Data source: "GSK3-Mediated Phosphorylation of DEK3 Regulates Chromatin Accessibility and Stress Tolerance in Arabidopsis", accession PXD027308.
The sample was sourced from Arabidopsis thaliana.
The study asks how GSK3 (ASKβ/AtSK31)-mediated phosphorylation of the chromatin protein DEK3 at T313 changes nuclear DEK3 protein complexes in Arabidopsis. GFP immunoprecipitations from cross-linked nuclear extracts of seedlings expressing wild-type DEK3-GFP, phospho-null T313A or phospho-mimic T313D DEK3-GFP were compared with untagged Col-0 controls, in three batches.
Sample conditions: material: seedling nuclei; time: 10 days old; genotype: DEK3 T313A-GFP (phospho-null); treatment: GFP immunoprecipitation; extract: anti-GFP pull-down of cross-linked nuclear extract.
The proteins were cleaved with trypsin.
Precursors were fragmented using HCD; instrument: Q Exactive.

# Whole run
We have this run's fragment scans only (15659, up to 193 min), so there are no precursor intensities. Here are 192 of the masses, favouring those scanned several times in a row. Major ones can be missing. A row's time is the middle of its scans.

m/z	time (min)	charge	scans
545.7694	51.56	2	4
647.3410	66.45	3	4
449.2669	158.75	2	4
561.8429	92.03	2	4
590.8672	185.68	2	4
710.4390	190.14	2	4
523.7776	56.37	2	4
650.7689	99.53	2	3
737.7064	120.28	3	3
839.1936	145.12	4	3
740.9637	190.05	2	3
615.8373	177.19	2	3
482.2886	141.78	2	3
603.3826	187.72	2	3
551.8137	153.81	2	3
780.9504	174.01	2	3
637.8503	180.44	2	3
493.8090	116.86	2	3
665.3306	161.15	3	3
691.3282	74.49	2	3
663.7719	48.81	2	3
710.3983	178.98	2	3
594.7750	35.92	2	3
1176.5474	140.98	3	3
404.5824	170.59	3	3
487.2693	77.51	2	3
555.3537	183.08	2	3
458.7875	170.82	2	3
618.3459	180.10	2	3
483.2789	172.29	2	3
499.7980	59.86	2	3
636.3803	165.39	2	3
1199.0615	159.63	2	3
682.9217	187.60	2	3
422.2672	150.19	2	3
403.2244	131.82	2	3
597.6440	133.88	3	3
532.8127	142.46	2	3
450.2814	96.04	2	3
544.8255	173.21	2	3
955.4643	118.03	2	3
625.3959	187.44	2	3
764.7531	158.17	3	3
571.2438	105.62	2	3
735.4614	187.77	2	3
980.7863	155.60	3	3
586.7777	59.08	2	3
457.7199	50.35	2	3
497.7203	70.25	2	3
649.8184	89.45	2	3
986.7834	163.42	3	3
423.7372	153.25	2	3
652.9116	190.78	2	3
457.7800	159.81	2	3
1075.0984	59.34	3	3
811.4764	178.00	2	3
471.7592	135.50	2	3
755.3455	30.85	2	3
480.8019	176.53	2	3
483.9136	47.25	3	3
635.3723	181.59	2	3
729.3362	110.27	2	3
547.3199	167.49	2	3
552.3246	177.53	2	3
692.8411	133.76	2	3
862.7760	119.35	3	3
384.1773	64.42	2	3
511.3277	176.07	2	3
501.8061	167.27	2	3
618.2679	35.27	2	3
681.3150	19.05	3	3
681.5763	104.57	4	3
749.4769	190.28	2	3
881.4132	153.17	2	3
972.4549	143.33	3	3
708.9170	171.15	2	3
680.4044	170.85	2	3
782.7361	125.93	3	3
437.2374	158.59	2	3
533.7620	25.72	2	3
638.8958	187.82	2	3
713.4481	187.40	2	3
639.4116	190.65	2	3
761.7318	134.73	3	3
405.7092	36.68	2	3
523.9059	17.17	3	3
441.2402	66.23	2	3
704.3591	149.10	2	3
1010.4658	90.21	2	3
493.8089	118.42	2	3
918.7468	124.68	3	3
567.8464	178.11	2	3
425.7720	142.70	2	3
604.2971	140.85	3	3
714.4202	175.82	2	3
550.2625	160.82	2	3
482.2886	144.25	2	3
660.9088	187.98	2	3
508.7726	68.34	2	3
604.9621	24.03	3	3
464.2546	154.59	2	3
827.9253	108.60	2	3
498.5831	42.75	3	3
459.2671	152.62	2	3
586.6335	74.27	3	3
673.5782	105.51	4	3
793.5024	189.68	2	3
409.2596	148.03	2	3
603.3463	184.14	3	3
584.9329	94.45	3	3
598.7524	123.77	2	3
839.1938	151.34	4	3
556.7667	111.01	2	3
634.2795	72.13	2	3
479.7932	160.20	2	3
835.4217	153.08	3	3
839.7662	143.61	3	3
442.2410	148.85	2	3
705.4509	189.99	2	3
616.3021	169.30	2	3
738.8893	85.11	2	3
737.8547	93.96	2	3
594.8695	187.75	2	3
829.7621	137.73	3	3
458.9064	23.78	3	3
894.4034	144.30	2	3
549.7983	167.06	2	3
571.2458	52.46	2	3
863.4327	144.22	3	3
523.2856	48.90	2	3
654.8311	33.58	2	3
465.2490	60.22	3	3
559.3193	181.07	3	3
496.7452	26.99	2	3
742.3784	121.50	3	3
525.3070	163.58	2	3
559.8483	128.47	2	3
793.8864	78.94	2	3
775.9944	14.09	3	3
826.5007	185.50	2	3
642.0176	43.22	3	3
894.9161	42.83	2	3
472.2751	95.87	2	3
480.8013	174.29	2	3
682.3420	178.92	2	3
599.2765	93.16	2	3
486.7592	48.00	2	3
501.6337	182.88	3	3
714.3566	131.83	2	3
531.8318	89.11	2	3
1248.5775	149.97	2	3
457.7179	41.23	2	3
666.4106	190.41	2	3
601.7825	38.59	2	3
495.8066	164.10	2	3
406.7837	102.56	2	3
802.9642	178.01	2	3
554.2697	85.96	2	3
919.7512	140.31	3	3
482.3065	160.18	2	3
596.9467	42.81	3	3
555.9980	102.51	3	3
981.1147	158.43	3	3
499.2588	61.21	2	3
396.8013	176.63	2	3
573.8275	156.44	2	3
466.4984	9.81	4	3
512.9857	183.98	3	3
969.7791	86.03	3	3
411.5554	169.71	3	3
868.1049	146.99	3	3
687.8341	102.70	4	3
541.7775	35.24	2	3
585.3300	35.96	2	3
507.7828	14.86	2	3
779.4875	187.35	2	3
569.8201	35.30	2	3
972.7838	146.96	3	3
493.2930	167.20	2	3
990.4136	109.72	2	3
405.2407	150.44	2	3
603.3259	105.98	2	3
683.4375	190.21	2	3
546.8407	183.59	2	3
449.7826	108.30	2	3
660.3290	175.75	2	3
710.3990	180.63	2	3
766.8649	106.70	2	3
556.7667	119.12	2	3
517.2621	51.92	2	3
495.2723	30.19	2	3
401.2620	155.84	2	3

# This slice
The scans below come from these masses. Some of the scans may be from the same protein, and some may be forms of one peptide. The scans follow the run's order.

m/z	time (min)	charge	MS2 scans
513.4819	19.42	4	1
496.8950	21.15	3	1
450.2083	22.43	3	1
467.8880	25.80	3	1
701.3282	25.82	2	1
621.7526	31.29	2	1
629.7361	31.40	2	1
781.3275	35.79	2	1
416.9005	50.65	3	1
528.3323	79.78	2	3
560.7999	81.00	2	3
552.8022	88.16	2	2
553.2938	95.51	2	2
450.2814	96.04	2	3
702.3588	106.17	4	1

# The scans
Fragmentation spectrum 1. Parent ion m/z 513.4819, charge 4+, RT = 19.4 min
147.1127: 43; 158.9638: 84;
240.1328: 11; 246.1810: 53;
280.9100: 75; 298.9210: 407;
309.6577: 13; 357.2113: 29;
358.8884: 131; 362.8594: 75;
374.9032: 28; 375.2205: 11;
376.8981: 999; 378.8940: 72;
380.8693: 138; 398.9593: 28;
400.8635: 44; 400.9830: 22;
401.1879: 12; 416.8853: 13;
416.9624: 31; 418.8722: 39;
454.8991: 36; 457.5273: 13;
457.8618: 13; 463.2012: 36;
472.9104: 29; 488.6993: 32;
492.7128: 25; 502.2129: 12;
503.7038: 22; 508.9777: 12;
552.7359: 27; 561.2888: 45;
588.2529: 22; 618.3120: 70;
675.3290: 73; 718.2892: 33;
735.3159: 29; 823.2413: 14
Peak annotations: 147.1127 -> y1 +K, 246.1810 -> y2 +V, 375.2205 -> y3 +E, 561.2888 -> y5 +GE, 618.3120 -> y6 +G, 309.6577 -> y6++, 675.3290 -> y7 +G, 502.2129 -> b4, 718.2892 -> b6 +SE, 552.7359 -> b9++ +KEE, 588.2529 -> b10++ +A, 357.2113 -> y3-H2O, 401.1879 -> y9-H2O++, 240.1328 -> b2-H2O, 508.9777 -> precursor-H2O++++
Putative peptide: KEEDSEKEEAGGSGGGEEVK
Assignment confidence: 0.99
Runners-up: n/a
From: DEK domain-containing chromatin-associated protein 3 (DEK3, Q9SUA1)

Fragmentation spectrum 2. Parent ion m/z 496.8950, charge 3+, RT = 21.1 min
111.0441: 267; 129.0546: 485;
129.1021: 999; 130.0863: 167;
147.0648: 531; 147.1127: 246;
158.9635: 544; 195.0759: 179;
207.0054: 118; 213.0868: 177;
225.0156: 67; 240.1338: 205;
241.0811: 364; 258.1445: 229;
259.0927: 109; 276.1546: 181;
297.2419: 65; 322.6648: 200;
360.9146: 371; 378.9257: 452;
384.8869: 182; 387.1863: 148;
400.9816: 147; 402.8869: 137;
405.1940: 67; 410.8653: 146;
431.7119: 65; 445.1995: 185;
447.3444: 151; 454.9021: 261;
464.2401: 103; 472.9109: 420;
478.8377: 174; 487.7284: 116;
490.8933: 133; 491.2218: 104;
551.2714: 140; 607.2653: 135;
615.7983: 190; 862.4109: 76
Peak annotations: 147.1127 -> y1 +K, 276.1546 -> y2 +E, 405.1940 -> y3 +E, 862.4109 -> y7, 431.7119 -> y7++, 241.0811 -> b2 +[-17.0265]-QE, 607.2653 -> b10++, 129.1021 -> y1-H2O, 130.0863 -> y1-NH3, 258.1445 -> y2-H2O, 387.1863 -> y3-H2O, 322.6648 -> y5-H2O++, 551.2714 -> y9-H2O++, 615.7983 -> y10-H2O++, 213.0868 -> a2, 490.8933 -> precursor-H2O+++, 491.2218 -> precursor-NH3+++
Putative peptide: [-17.0265]-QEEEKAEEKEEK
Assignment confidence: 0.90
Runners-up: n/a
From: DEK domain-containing chromatin-associated protein 3 (DEK3, Q9SUA1)

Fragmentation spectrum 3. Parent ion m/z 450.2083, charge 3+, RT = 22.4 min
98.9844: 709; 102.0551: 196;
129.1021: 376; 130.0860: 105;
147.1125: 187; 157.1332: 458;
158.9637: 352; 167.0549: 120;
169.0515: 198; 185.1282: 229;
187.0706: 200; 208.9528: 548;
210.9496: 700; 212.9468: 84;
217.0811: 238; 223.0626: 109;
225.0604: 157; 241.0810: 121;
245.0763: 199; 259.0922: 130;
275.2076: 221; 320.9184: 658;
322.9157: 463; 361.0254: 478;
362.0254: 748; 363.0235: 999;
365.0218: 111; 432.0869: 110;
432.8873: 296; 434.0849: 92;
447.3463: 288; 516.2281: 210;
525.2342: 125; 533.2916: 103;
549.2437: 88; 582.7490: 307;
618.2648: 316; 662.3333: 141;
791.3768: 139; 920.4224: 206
Peak annotations: 147.1125 -> y1 +K, 275.2076 -> y2 +K, 533.2916 -> y4 +EE, 662.3333 -> y5 +E, 791.3768 -> y6 +E, 920.4224 -> y7 +E, 525.2342 -> y8++ +E, 582.7490 -> y9++ +D, 618.2648 -> y10++ +A, 185.1282 -> b2 +LA, 129.1021 -> y1-H2O, 130.0860 -> y1-NH3, 516.2281 -> y8-H2O++, 157.1332 -> a2, 102.0551 -> immonium E
Putative peptide: LADEEEEEEKK
Assignment confidence: 0.99
Runners-up: n/a
From: DEK domain-containing chromatin-associated protein 3 (DEK3, Q9SUA1)

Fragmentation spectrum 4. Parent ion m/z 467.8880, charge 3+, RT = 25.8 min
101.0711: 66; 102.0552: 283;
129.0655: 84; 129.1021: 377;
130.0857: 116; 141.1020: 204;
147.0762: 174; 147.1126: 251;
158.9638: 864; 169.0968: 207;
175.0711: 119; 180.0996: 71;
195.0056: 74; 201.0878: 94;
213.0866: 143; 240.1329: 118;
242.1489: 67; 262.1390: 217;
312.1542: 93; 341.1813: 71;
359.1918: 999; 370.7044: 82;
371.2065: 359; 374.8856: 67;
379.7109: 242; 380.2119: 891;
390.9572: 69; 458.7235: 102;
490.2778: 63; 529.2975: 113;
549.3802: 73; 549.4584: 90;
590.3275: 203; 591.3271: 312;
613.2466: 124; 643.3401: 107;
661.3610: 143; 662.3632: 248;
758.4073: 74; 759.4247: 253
Peak annotations: 147.1126 -> y1 +K, 262.1390 -> y2 +D, 359.1918 -> y3 +P, 180.0996 -> y3++, 529.2975 -> y5 +GI, 643.3401 -> y6 +N, 129.1021 -> y1-H2O, 130.0857 -> y1-NH3, 341.1813 -> y3-H2O, 240.1329 -> b2-H2O, 613.2466 -> b5-NH3, 102.0552 -> immonium E
Putative peptide: KEEENENGIPDK
Assignment confidence: 0.90
Runners-up: n/a
From: DEK domain-containing chromatin-associated protein 3 (DEK3, Q9SUA1)

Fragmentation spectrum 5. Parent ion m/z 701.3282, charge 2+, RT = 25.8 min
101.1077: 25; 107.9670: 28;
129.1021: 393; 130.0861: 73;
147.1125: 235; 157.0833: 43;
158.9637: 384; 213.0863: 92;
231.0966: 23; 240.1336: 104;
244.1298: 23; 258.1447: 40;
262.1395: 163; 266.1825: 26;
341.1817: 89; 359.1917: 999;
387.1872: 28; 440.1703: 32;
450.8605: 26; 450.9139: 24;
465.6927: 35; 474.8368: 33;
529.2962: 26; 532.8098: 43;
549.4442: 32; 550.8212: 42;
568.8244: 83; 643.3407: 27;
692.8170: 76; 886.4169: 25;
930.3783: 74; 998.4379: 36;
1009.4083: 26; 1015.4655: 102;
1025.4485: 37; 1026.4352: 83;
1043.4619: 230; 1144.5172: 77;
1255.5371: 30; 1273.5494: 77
Same neutral mass as scan 4, in a different charge state and at about the same time. Shared peaks include that scan's y1, y2, y3, y5 and y6.
Peak annotations: 147.1125 -> y1 +K, 262.1395 -> y2 +D, 359.1917 -> y3 +P, 529.2962 -> y5 +GI, 643.3407 -> y6 +N, 886.4169 -> y8 +NE, 1015.4655 -> y9 +E, 1144.5172 -> y10 +E, 1273.5494 -> y11 +E, 258.1447 -> b2 +KE, 387.1872 -> b3 +E, 930.3783 -> b8, 465.6927 -> b8++, 1043.4619 -> b9 +I, 1255.5371 -> b11 +PD, 129.1021 -> y1-H2O, 130.0861 -> y1-NH3, 244.1298 -> y2-H2O, 341.1817 -> y3-H2O, 998.4379 -> y9-NH3, 240.1336 -> b2-H2O, 1025.4485 -> b9-H2O, 1026.4352 -> b9-NH3, 101.1077 -> a1, 692.8170 -> precursor-NH3++, 213.0863 -> int PD
Putative peptide: KEEENENGIPDK
Assignment confidence: 0.99
Runners-up: n/a
From: DEK domain-containing chromatin-associated protein 3 (DEK3, Q9SUA1)

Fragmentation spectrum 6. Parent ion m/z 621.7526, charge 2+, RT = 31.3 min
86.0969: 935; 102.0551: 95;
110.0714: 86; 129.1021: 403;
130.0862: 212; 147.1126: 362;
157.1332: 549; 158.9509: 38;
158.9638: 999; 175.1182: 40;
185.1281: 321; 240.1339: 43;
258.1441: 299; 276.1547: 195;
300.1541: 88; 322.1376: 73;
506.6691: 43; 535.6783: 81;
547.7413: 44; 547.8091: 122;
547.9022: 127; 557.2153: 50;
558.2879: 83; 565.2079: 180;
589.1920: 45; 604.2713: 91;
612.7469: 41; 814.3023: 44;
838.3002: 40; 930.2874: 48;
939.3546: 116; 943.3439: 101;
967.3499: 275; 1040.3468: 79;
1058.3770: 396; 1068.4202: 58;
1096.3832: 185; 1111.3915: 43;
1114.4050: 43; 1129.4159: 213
Against scan 3, this peptide measures about 106.11 Da lighter. Shared peaks include scan 3's b2 and y1. Moved by the same mass, divided by the ion's charge: that scan's y7 to 814.3023 (y6 here), y10++ to 565.2079 (y9++ here).
Peak annotations: 147.1126 -> y1 +K, 276.1547 -> y2 +E, 814.3023 -> y6, 943.3439 -> y7 +E, 1058.3770 -> y8 +D, 1129.4159 -> y9 +A, 565.2079 -> y9++, 185.1281 -> b2 +LA, 300.1541 -> b3 +D, 838.3002 -> b7, 967.3499 -> b8 +E, 1096.3832 -> b9 +E, 129.1021 -> y1-H2O, 130.0862 -> y1-NH3, 258.1441 -> y2-H2O, 1040.3468 -> y8-H2O, 1111.3915 -> y9-H2O, 157.1332 -> a2, 939.3546 -> a8, 612.7469 -> precursor-H2O++, 86.0969 -> immonium L/I, 102.0551 -> immonium E
Putative peptide: LADEEEEEEK with a sodium ion in place of a proton (+21.982 Da) (unlocalised)
Assignment confidence: 0.90
Runners-up: n/a
From: DEK domain-containing chromatin-associated protein 3 (DEK3, Q9SUA1)

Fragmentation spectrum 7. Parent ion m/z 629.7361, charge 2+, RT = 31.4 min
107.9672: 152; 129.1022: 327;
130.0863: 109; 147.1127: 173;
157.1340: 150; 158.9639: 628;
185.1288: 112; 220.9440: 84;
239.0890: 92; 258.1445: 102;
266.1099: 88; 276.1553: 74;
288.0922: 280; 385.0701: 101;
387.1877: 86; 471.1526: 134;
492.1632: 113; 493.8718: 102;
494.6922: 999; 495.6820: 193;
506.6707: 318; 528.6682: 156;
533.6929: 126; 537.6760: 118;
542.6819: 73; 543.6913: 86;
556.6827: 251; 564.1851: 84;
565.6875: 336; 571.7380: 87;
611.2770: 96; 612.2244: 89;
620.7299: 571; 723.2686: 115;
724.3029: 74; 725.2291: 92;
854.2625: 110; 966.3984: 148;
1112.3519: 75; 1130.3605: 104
Compared with scan 6, the neutral mass is about 15.97 Da heavier. Recurring here: that scan's b2, y1 and y2. Moved by the same mass: scan 6's b7 to 854.2625, b9 to 1112.3519.
Peak annotations: 147.1127 -> y1 +K, 276.1553 -> y2 +E, 537.6760 -> y8++, 185.1288 -> b2 +LA, 725.2291 -> b6, 854.2625 -> b7 +E, 1112.3519 -> b9 +EE, 129.1022 -> y1-H2O, 130.0863 -> y1-NH3, 258.1445 -> y2-H2O, 387.1877 -> y3-H2O, 528.6682 -> y8-H2O++, 564.1851 -> y9-H2O++, 157.1340 -> a2, 620.7299 -> precursor-H2O++
Putative peptide: LADEEEEEEK with a calcium ion in place of two protons (+37.947 Da) (unlocalised)
Assignment confidence: 0.90
Runners-up: n/a
From: DEK domain-containing chromatin-associated protein 3 (DEK3, Q9SUA1)

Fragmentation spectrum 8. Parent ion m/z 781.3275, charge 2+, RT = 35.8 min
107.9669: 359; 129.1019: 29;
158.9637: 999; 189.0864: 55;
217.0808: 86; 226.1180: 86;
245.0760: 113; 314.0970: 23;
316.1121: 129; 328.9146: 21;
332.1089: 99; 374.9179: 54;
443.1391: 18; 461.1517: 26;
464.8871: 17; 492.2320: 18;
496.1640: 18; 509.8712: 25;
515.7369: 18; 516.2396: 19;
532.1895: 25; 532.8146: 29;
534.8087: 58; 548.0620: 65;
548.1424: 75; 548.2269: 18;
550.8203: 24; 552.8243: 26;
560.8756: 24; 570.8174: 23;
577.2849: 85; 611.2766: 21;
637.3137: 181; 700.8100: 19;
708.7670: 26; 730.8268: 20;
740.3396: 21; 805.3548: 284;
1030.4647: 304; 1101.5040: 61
Peak annotations: 492.2320 -> y4, 805.3548 -> y7 +PSE, 1030.4647 -> y9 +PQ, 515.7369 -> y9++, 1101.5040 -> y10 +A, 217.0808 -> b2 +SE, 332.1089 -> b3 +D, 461.1517 -> b4 +E, 532.1895 -> b5 +A, 129.1019 -> y1-H2O, 314.0970 -> b3-H2O, 443.1391 -> b4-H2O, 189.0864 -> a2, 316.1121 -> int DEA, 516.2396 -> y9++ isotope
Putative peptide: SEDEAPQPSESEEK
Assignment confidence: 0.90
Runners-up: n/a
From: DEK domain-containing chromatin-associated protein 3 (DEK3, Q9SUA1)

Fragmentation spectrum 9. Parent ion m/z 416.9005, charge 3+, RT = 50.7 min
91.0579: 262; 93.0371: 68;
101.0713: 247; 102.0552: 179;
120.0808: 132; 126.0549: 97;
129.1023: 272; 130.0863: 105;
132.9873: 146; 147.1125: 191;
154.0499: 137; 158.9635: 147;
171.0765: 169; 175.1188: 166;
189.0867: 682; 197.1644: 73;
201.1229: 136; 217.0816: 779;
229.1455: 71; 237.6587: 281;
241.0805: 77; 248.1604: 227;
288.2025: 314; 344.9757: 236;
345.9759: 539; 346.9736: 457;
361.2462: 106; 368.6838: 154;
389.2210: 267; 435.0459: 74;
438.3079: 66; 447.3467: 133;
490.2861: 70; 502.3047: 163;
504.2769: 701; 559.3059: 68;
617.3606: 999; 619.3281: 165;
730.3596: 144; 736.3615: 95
Peak annotations: 147.1125 -> y1 +K, 248.1604 -> y2 +T, 361.2462 -> y3 +L, 490.2861 -> y4 +E, 619.3281 -> y5 +E, 389.2210 -> b3 +KM[+15.9949]I, 502.3047 -> b4 +I, 129.1023 -> y1-H2O, 130.0863 -> y1-NH3, 730.3596 -> y6-NH3, 438.3079 -> b4-CH4SO, 101.0713 -> immonium Q, 102.0552 -> immonium E
Putative peptide: KM[+15.9949]IIQEELTK
Assignment confidence: 0.99
Runners-up: n/a
From: DEK domain-containing chromatin-associated protein 3 (DEK3, Q9SUA1)

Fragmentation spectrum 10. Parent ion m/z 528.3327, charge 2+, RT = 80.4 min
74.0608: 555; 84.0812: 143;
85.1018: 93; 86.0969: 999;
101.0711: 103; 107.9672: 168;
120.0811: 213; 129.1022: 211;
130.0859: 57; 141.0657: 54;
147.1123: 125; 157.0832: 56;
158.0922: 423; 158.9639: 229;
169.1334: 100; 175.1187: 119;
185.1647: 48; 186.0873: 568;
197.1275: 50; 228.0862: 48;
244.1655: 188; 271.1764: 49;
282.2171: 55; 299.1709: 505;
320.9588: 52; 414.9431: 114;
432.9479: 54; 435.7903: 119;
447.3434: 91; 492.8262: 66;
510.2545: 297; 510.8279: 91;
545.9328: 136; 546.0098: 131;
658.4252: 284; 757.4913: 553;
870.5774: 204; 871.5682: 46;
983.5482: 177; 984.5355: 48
Peak annotations: 175.1187 -> y1 +R, 658.4252 -> y5, 757.4913 -> y6 +V, 870.5774 -> y7 +I, 435.7903 -> y7++, 186.0873 -> b2 +NA, 299.1709 -> b3 +I, 510.2545 -> b5-NH3, 158.0922 -> a2, 271.1764 -> a3, 84.0812 -> immonium K-NH3, 86.0969 -> immonium L/I
Putative peptide: NAIVEILKR
Assignment confidence: 0.95
Runners-up: n/a
From: DEK domain-containing chromatin-associated protein 3 (DEK3, Q9SUA1)

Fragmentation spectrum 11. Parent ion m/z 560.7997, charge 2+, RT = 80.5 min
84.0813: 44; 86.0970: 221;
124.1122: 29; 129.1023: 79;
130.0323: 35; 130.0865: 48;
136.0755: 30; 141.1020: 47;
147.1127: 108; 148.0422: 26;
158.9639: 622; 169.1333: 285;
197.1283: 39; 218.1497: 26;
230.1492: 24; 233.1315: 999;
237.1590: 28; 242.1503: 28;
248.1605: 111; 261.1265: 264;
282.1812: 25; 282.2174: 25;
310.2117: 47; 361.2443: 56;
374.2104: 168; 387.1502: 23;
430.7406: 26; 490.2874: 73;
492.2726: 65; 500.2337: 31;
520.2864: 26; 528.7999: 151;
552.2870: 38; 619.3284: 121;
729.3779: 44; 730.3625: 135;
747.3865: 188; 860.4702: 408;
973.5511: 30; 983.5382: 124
Against scan 9, the neutral mass is about 128.09 Da lighter. Shared peaks include that scan's y1, y2, y3, y4 and y5. Moved by the same mass: that scan's b3 to 261.1265 (b2 here), b4 to 374.2104 (b3 here).
Peak annotations: 147.1127 -> y1 +K, 248.1605 -> y2 +T, 361.2443 -> y3 +L, 490.2874 -> y4 +E, 619.3284 -> y5 +E, 747.3865 -> y6 +Q, 860.4702 -> y7 +I, 430.7406 -> y7++, 973.5511 -> y8 +I, 261.1265 -> b2 +M[+15.9949]I, 374.2104 -> b3 +I, 129.1023 -> y1-H2O, 130.0865 -> y1-NH3, 230.1492 -> y2-H2O, 729.3779 -> y6-H2O, 730.3625 -> y6-NH3, 197.1283 -> b2-CH4SO, 310.2117 -> b3-CH4SO, 233.1315 -> a2, 528.7999 -> precursor-CH4SO++, 552.2870 -> precursor-NH3++, 242.1503 -> int IQ, 387.1502 -> int QEE, 500.2337 -> int IQEE, 84.0813 -> immonium K-NH3, 86.0970 -> immonium L/I
Putative peptide: M[+15.9949]IIQEELTK
Assignment confidence: 0.99
Runners-up: n/a
From: DEK domain-containing chromatin-associated protein 3 (DEK3, Q9SUA1)

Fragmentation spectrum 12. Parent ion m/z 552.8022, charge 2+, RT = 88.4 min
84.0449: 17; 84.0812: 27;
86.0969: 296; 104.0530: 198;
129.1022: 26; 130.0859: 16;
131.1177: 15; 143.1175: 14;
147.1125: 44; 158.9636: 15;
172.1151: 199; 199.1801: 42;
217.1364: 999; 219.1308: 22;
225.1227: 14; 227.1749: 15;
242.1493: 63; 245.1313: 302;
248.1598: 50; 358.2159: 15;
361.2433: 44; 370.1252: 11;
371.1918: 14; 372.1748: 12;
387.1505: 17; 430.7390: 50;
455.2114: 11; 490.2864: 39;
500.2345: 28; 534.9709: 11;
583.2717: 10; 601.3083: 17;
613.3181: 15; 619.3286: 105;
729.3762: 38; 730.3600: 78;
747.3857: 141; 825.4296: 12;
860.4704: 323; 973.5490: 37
Against scan 11, the neutral mass is about 16.00 Da lighter. Recurring here: scan 11's y2, y3, y4, y5, y6, y7, y7++ and y8. Moved by the same mass: that scan's b2 to 245.1313, b3 to 358.2159.
Peak annotations: 147.1125 -> y1 +K, 248.1598 -> y2 +T, 361.2433 -> y3 +L, 490.2864 -> y4 +E, 619.3286 -> y5 +E, 747.3857 -> y6 +Q, 860.4704 -> y7 +I, 430.7390 -> y7++, 973.5490 -> y8 +I, 245.1313 -> b2 +MI, 358.2159 -> b3 +I, 129.1022 -> y1-H2O, 130.0859 -> y1-NH3, 729.3762 -> y6-H2O, 730.3600 -> y6-NH3, 217.1364 -> a2, 199.1801 -> int II-CO, 227.1749 -> int II, 242.1493 -> int IQ, 371.1918 -> int IQE, 372.1748 -> int EEL, 387.1505 -> int QEE, 500.2345 -> int IQEE, 84.0449 -> immonium E-H2O, 84.0812 -> immonium K-NH3, 86.0969 -> immonium L/I, 104.0530 -> immonium M
Putative peptide: MIIQEELTK
Assignment confidence: 0.99
Runners-up: n/a
From: DEK domain-containing chromatin-associated protein 3 (DEK3, Q9SUA1)

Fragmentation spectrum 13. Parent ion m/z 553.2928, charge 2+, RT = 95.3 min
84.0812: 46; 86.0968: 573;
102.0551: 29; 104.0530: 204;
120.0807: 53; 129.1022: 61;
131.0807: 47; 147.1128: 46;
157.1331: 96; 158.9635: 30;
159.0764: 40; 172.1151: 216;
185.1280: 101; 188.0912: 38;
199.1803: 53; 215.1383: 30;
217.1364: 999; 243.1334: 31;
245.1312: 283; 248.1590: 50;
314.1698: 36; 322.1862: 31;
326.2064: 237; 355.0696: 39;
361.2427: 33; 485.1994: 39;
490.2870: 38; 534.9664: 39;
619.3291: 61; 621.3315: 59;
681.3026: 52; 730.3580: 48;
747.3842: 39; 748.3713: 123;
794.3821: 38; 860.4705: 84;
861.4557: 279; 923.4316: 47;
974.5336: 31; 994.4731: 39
Relative to scan 12, this peptide measures about 0.98 Da heavier. Recurring here: that scan's b2, y1, y2, y3, y4 and y5. Moved by the same mass: that scan's y6 to 748.3713, y7 to 861.4557, y8 to 974.5336.
Peak annotations: 147.1128 -> y1 +K, 248.1590 -> y2 +T, 361.2427 -> y3 +L, 490.2870 -> y4 +E, 619.3291 -> y5 +E, 748.3713 -> y6 +Q[+0.9840], 861.4557 -> y7 +I, 974.5336 -> y8 +I, 245.1312 -> b2 +MI, 129.1022 -> y1-H2O, 730.3580 -> y6-H2O, 217.1364 -> a2, 215.1383 -> int LT, 243.1334 -> int IQ[+0.9840], 84.0812 -> immonium K-NH3, 86.0968 -> immonium L/I, 102.0551 -> immonium E, 104.0530 -> immonium M
Putative peptide: MIIQ[+0.9840]EELTK
Assignment confidence: 0.99
Runners-up: n/a
From: DEK domain-containing chromatin-associated protein 3 (DEK3, Q9SUA1)

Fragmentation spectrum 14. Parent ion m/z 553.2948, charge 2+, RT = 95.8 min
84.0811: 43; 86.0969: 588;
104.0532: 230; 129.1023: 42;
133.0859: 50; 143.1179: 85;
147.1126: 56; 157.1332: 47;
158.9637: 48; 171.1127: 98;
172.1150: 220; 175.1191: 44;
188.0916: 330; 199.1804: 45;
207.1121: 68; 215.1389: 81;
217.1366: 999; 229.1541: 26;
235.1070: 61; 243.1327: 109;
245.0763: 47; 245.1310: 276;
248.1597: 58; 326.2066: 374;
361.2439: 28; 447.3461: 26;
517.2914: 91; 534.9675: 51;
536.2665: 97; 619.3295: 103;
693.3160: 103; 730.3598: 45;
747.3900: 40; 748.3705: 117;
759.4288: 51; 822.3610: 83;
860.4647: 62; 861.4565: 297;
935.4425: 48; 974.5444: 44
The same precursor as scan 13. Shared peaks include that scan's b2, y1, y2, y3, y5, y6, y7 and y8.
Peak annotations: 147.1126 -> y1 +K, 248.1597 -> y2 +T, 361.2439 -> y3 +L, 619.3295 -> y5 +EE, 748.3705 -> y6 +Q[+0.9840], 861.4565 -> y7 +I, 974.5444 -> y8 +I, 245.1310 -> b2 +MI, 129.1023 -> y1-H2O, 730.3598 -> y6-H2O, 217.1366 -> a2, 215.1389 -> int LT, 243.1327 -> int IQ[+0.9840], 84.0811 -> immonium K-NH3, 86.0969 -> immonium L/I, 104.0532 -> immonium M
Putative peptide: MIIQ[+0.9840]EELTK
Assignment confidence: 0.99
Runners-up: n/a
From: DEK domain-containing chromatin-associated protein 3 (DEK3, Q9SUA1)

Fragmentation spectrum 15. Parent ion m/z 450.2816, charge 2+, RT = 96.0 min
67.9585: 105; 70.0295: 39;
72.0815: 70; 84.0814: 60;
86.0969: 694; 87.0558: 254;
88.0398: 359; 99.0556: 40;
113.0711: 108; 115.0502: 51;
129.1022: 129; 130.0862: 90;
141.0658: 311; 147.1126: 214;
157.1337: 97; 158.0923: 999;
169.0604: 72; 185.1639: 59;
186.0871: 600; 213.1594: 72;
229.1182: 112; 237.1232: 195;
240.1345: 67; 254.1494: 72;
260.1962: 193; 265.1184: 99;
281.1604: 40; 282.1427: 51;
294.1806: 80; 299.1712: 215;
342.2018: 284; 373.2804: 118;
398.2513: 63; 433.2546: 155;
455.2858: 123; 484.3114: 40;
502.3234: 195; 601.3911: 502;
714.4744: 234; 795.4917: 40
Compared with scan 10, the neutral mass is about 156.10 Da lighter. Recurring here: that scan's b2 and b3. Shifted by that mass: scan 10's y5 to 502.3234 (y4 here), y6 to 601.3911 (y5 here), y7 to 714.4744 (y6 here).
Peak annotations: 147.1126 -> y1 +K, 260.1962 -> y2 +L, 373.2804 -> y3 +I, 502.3234 -> y4 +E, 601.3911 -> y5 +V, 714.4744 -> y6 +I, 186.0871 -> b2 +NA, 299.1712 -> b3 +I, 129.1022 -> y1-H2O, 130.0862 -> y1-NH3, 484.3114 -> y4-H2O, 169.0604 -> b2-NH3, 281.1604 -> b3-H2O, 282.1427 -> b3-NH3, 87.0558 -> a1, 158.0923 -> a2, 185.1639 -> int IV-CO, 213.1594 -> int IV, 229.1182 -> int VE, 342.2018 -> int IVE, 455.2858 -> int IVEI, 72.0815 -> immonium V, 84.0814 -> immonium K-NH3, 86.0969 -> immonium L/I
Putative peptide: NAIVEILK
Assignment confidence: 0.99
Runners-up: n/a
From: DEK domain-containing chromatin-associated protein 3 (DEK3, Q9SUA1)

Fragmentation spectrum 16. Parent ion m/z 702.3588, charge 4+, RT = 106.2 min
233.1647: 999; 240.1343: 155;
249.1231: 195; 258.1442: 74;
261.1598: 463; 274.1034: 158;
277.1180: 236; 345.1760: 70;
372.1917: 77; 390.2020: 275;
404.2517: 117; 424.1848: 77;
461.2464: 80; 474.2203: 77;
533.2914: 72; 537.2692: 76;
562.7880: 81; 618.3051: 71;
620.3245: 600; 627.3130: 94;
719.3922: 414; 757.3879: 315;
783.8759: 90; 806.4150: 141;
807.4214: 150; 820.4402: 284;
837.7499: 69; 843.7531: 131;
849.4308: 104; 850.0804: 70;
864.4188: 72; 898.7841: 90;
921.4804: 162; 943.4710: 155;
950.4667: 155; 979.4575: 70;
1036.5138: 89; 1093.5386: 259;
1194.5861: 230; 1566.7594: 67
Peak annotations: 404.2517 -> y3 +KEK, 533.2914 -> y4 +E, 620.3245 -> y5 +S, 719.3922 -> y6 +V, 820.4402 -> y7 +T, 921.4804 -> y8 +T, 461.2464 -> y8++, 1036.5138 -> y9 +D, 1093.5386 -> y10 +G, 1194.5861 -> y11 +T, 1566.7594 -> y15, 783.8759 -> y15++, 950.4667 -> y18++ +PHV, 806.4150 -> y22+++, 849.4308 -> y23+++ +E, 261.1598 -> b2 +LF, 390.2020 -> b3 +E, 537.2692 -> b4 +F, 757.3879 -> b13++, 943.4710 -> b17++, 258.1442 -> y2-H2O, 372.1917 -> b3-H2O, 562.7880 -> b9-NH3++, 233.1647 -> a2, 249.1231 -> int FE-CO, 274.1034 -> int TGD, 277.1180 -> int FE, 345.1760 -> int SEK, 424.1848 -> int FEF, 474.2203 -> int SEKE
Putative peptide: LFEFLEKPHVTGDVTGDTTVSEKEK
Assignment confidence: 0.99
Runners-up: n/a
From: DEK domain-containing chromatin-associated protein 3 (DEK3, Q9SUA1)

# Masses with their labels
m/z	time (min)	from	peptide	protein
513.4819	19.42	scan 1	KEEDSEKEEAGGSGGGEEVK	DEK3
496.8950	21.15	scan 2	[-17.0265]-QEEEKAEEKEEK	DEK3
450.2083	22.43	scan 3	LADEEEEEEKK	DEK3
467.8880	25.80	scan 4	KEEENENGIPDK	DEK3
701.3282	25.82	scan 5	KEEENENGIPDK	DEK3
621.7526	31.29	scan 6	LADEEEEEEK plus a sodium ion in place of a proton (+21.982 Da), site not determined	DEK3
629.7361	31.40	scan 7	LADEEEEEEK plus a calcium ion in place of two protons (+37.947 Da), site not determined	DEK3
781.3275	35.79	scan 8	SEDEAPQPSESEEK	DEK3
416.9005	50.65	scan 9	KM[+15.9949]IIQEELTK	DEK3
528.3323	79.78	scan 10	NAIVEILKR	DEK3
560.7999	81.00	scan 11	M[+15.9949]IIQEELTK	DEK3
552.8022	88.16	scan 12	MIIQEELTK	DEK3
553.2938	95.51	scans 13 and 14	MIIQ[+0.9840]EELTK	DEK3
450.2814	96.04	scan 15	NAIVEILK	DEK3
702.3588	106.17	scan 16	LFEFLEKPHVTGDVTGDTTVSEKEK	DEK3

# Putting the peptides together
- Scans 1, 2, 3, 4, 5, 6, 7, 8, 9, 10, 11, 12, 13, 14, 15 and 16: 11 peptides of DEK domain-containing chromatin-associated protein 3 (DEK3, Q9SUA1). These scans cover residues 448-472, 533-570, 684-692 and 723-762 of its 763 residues.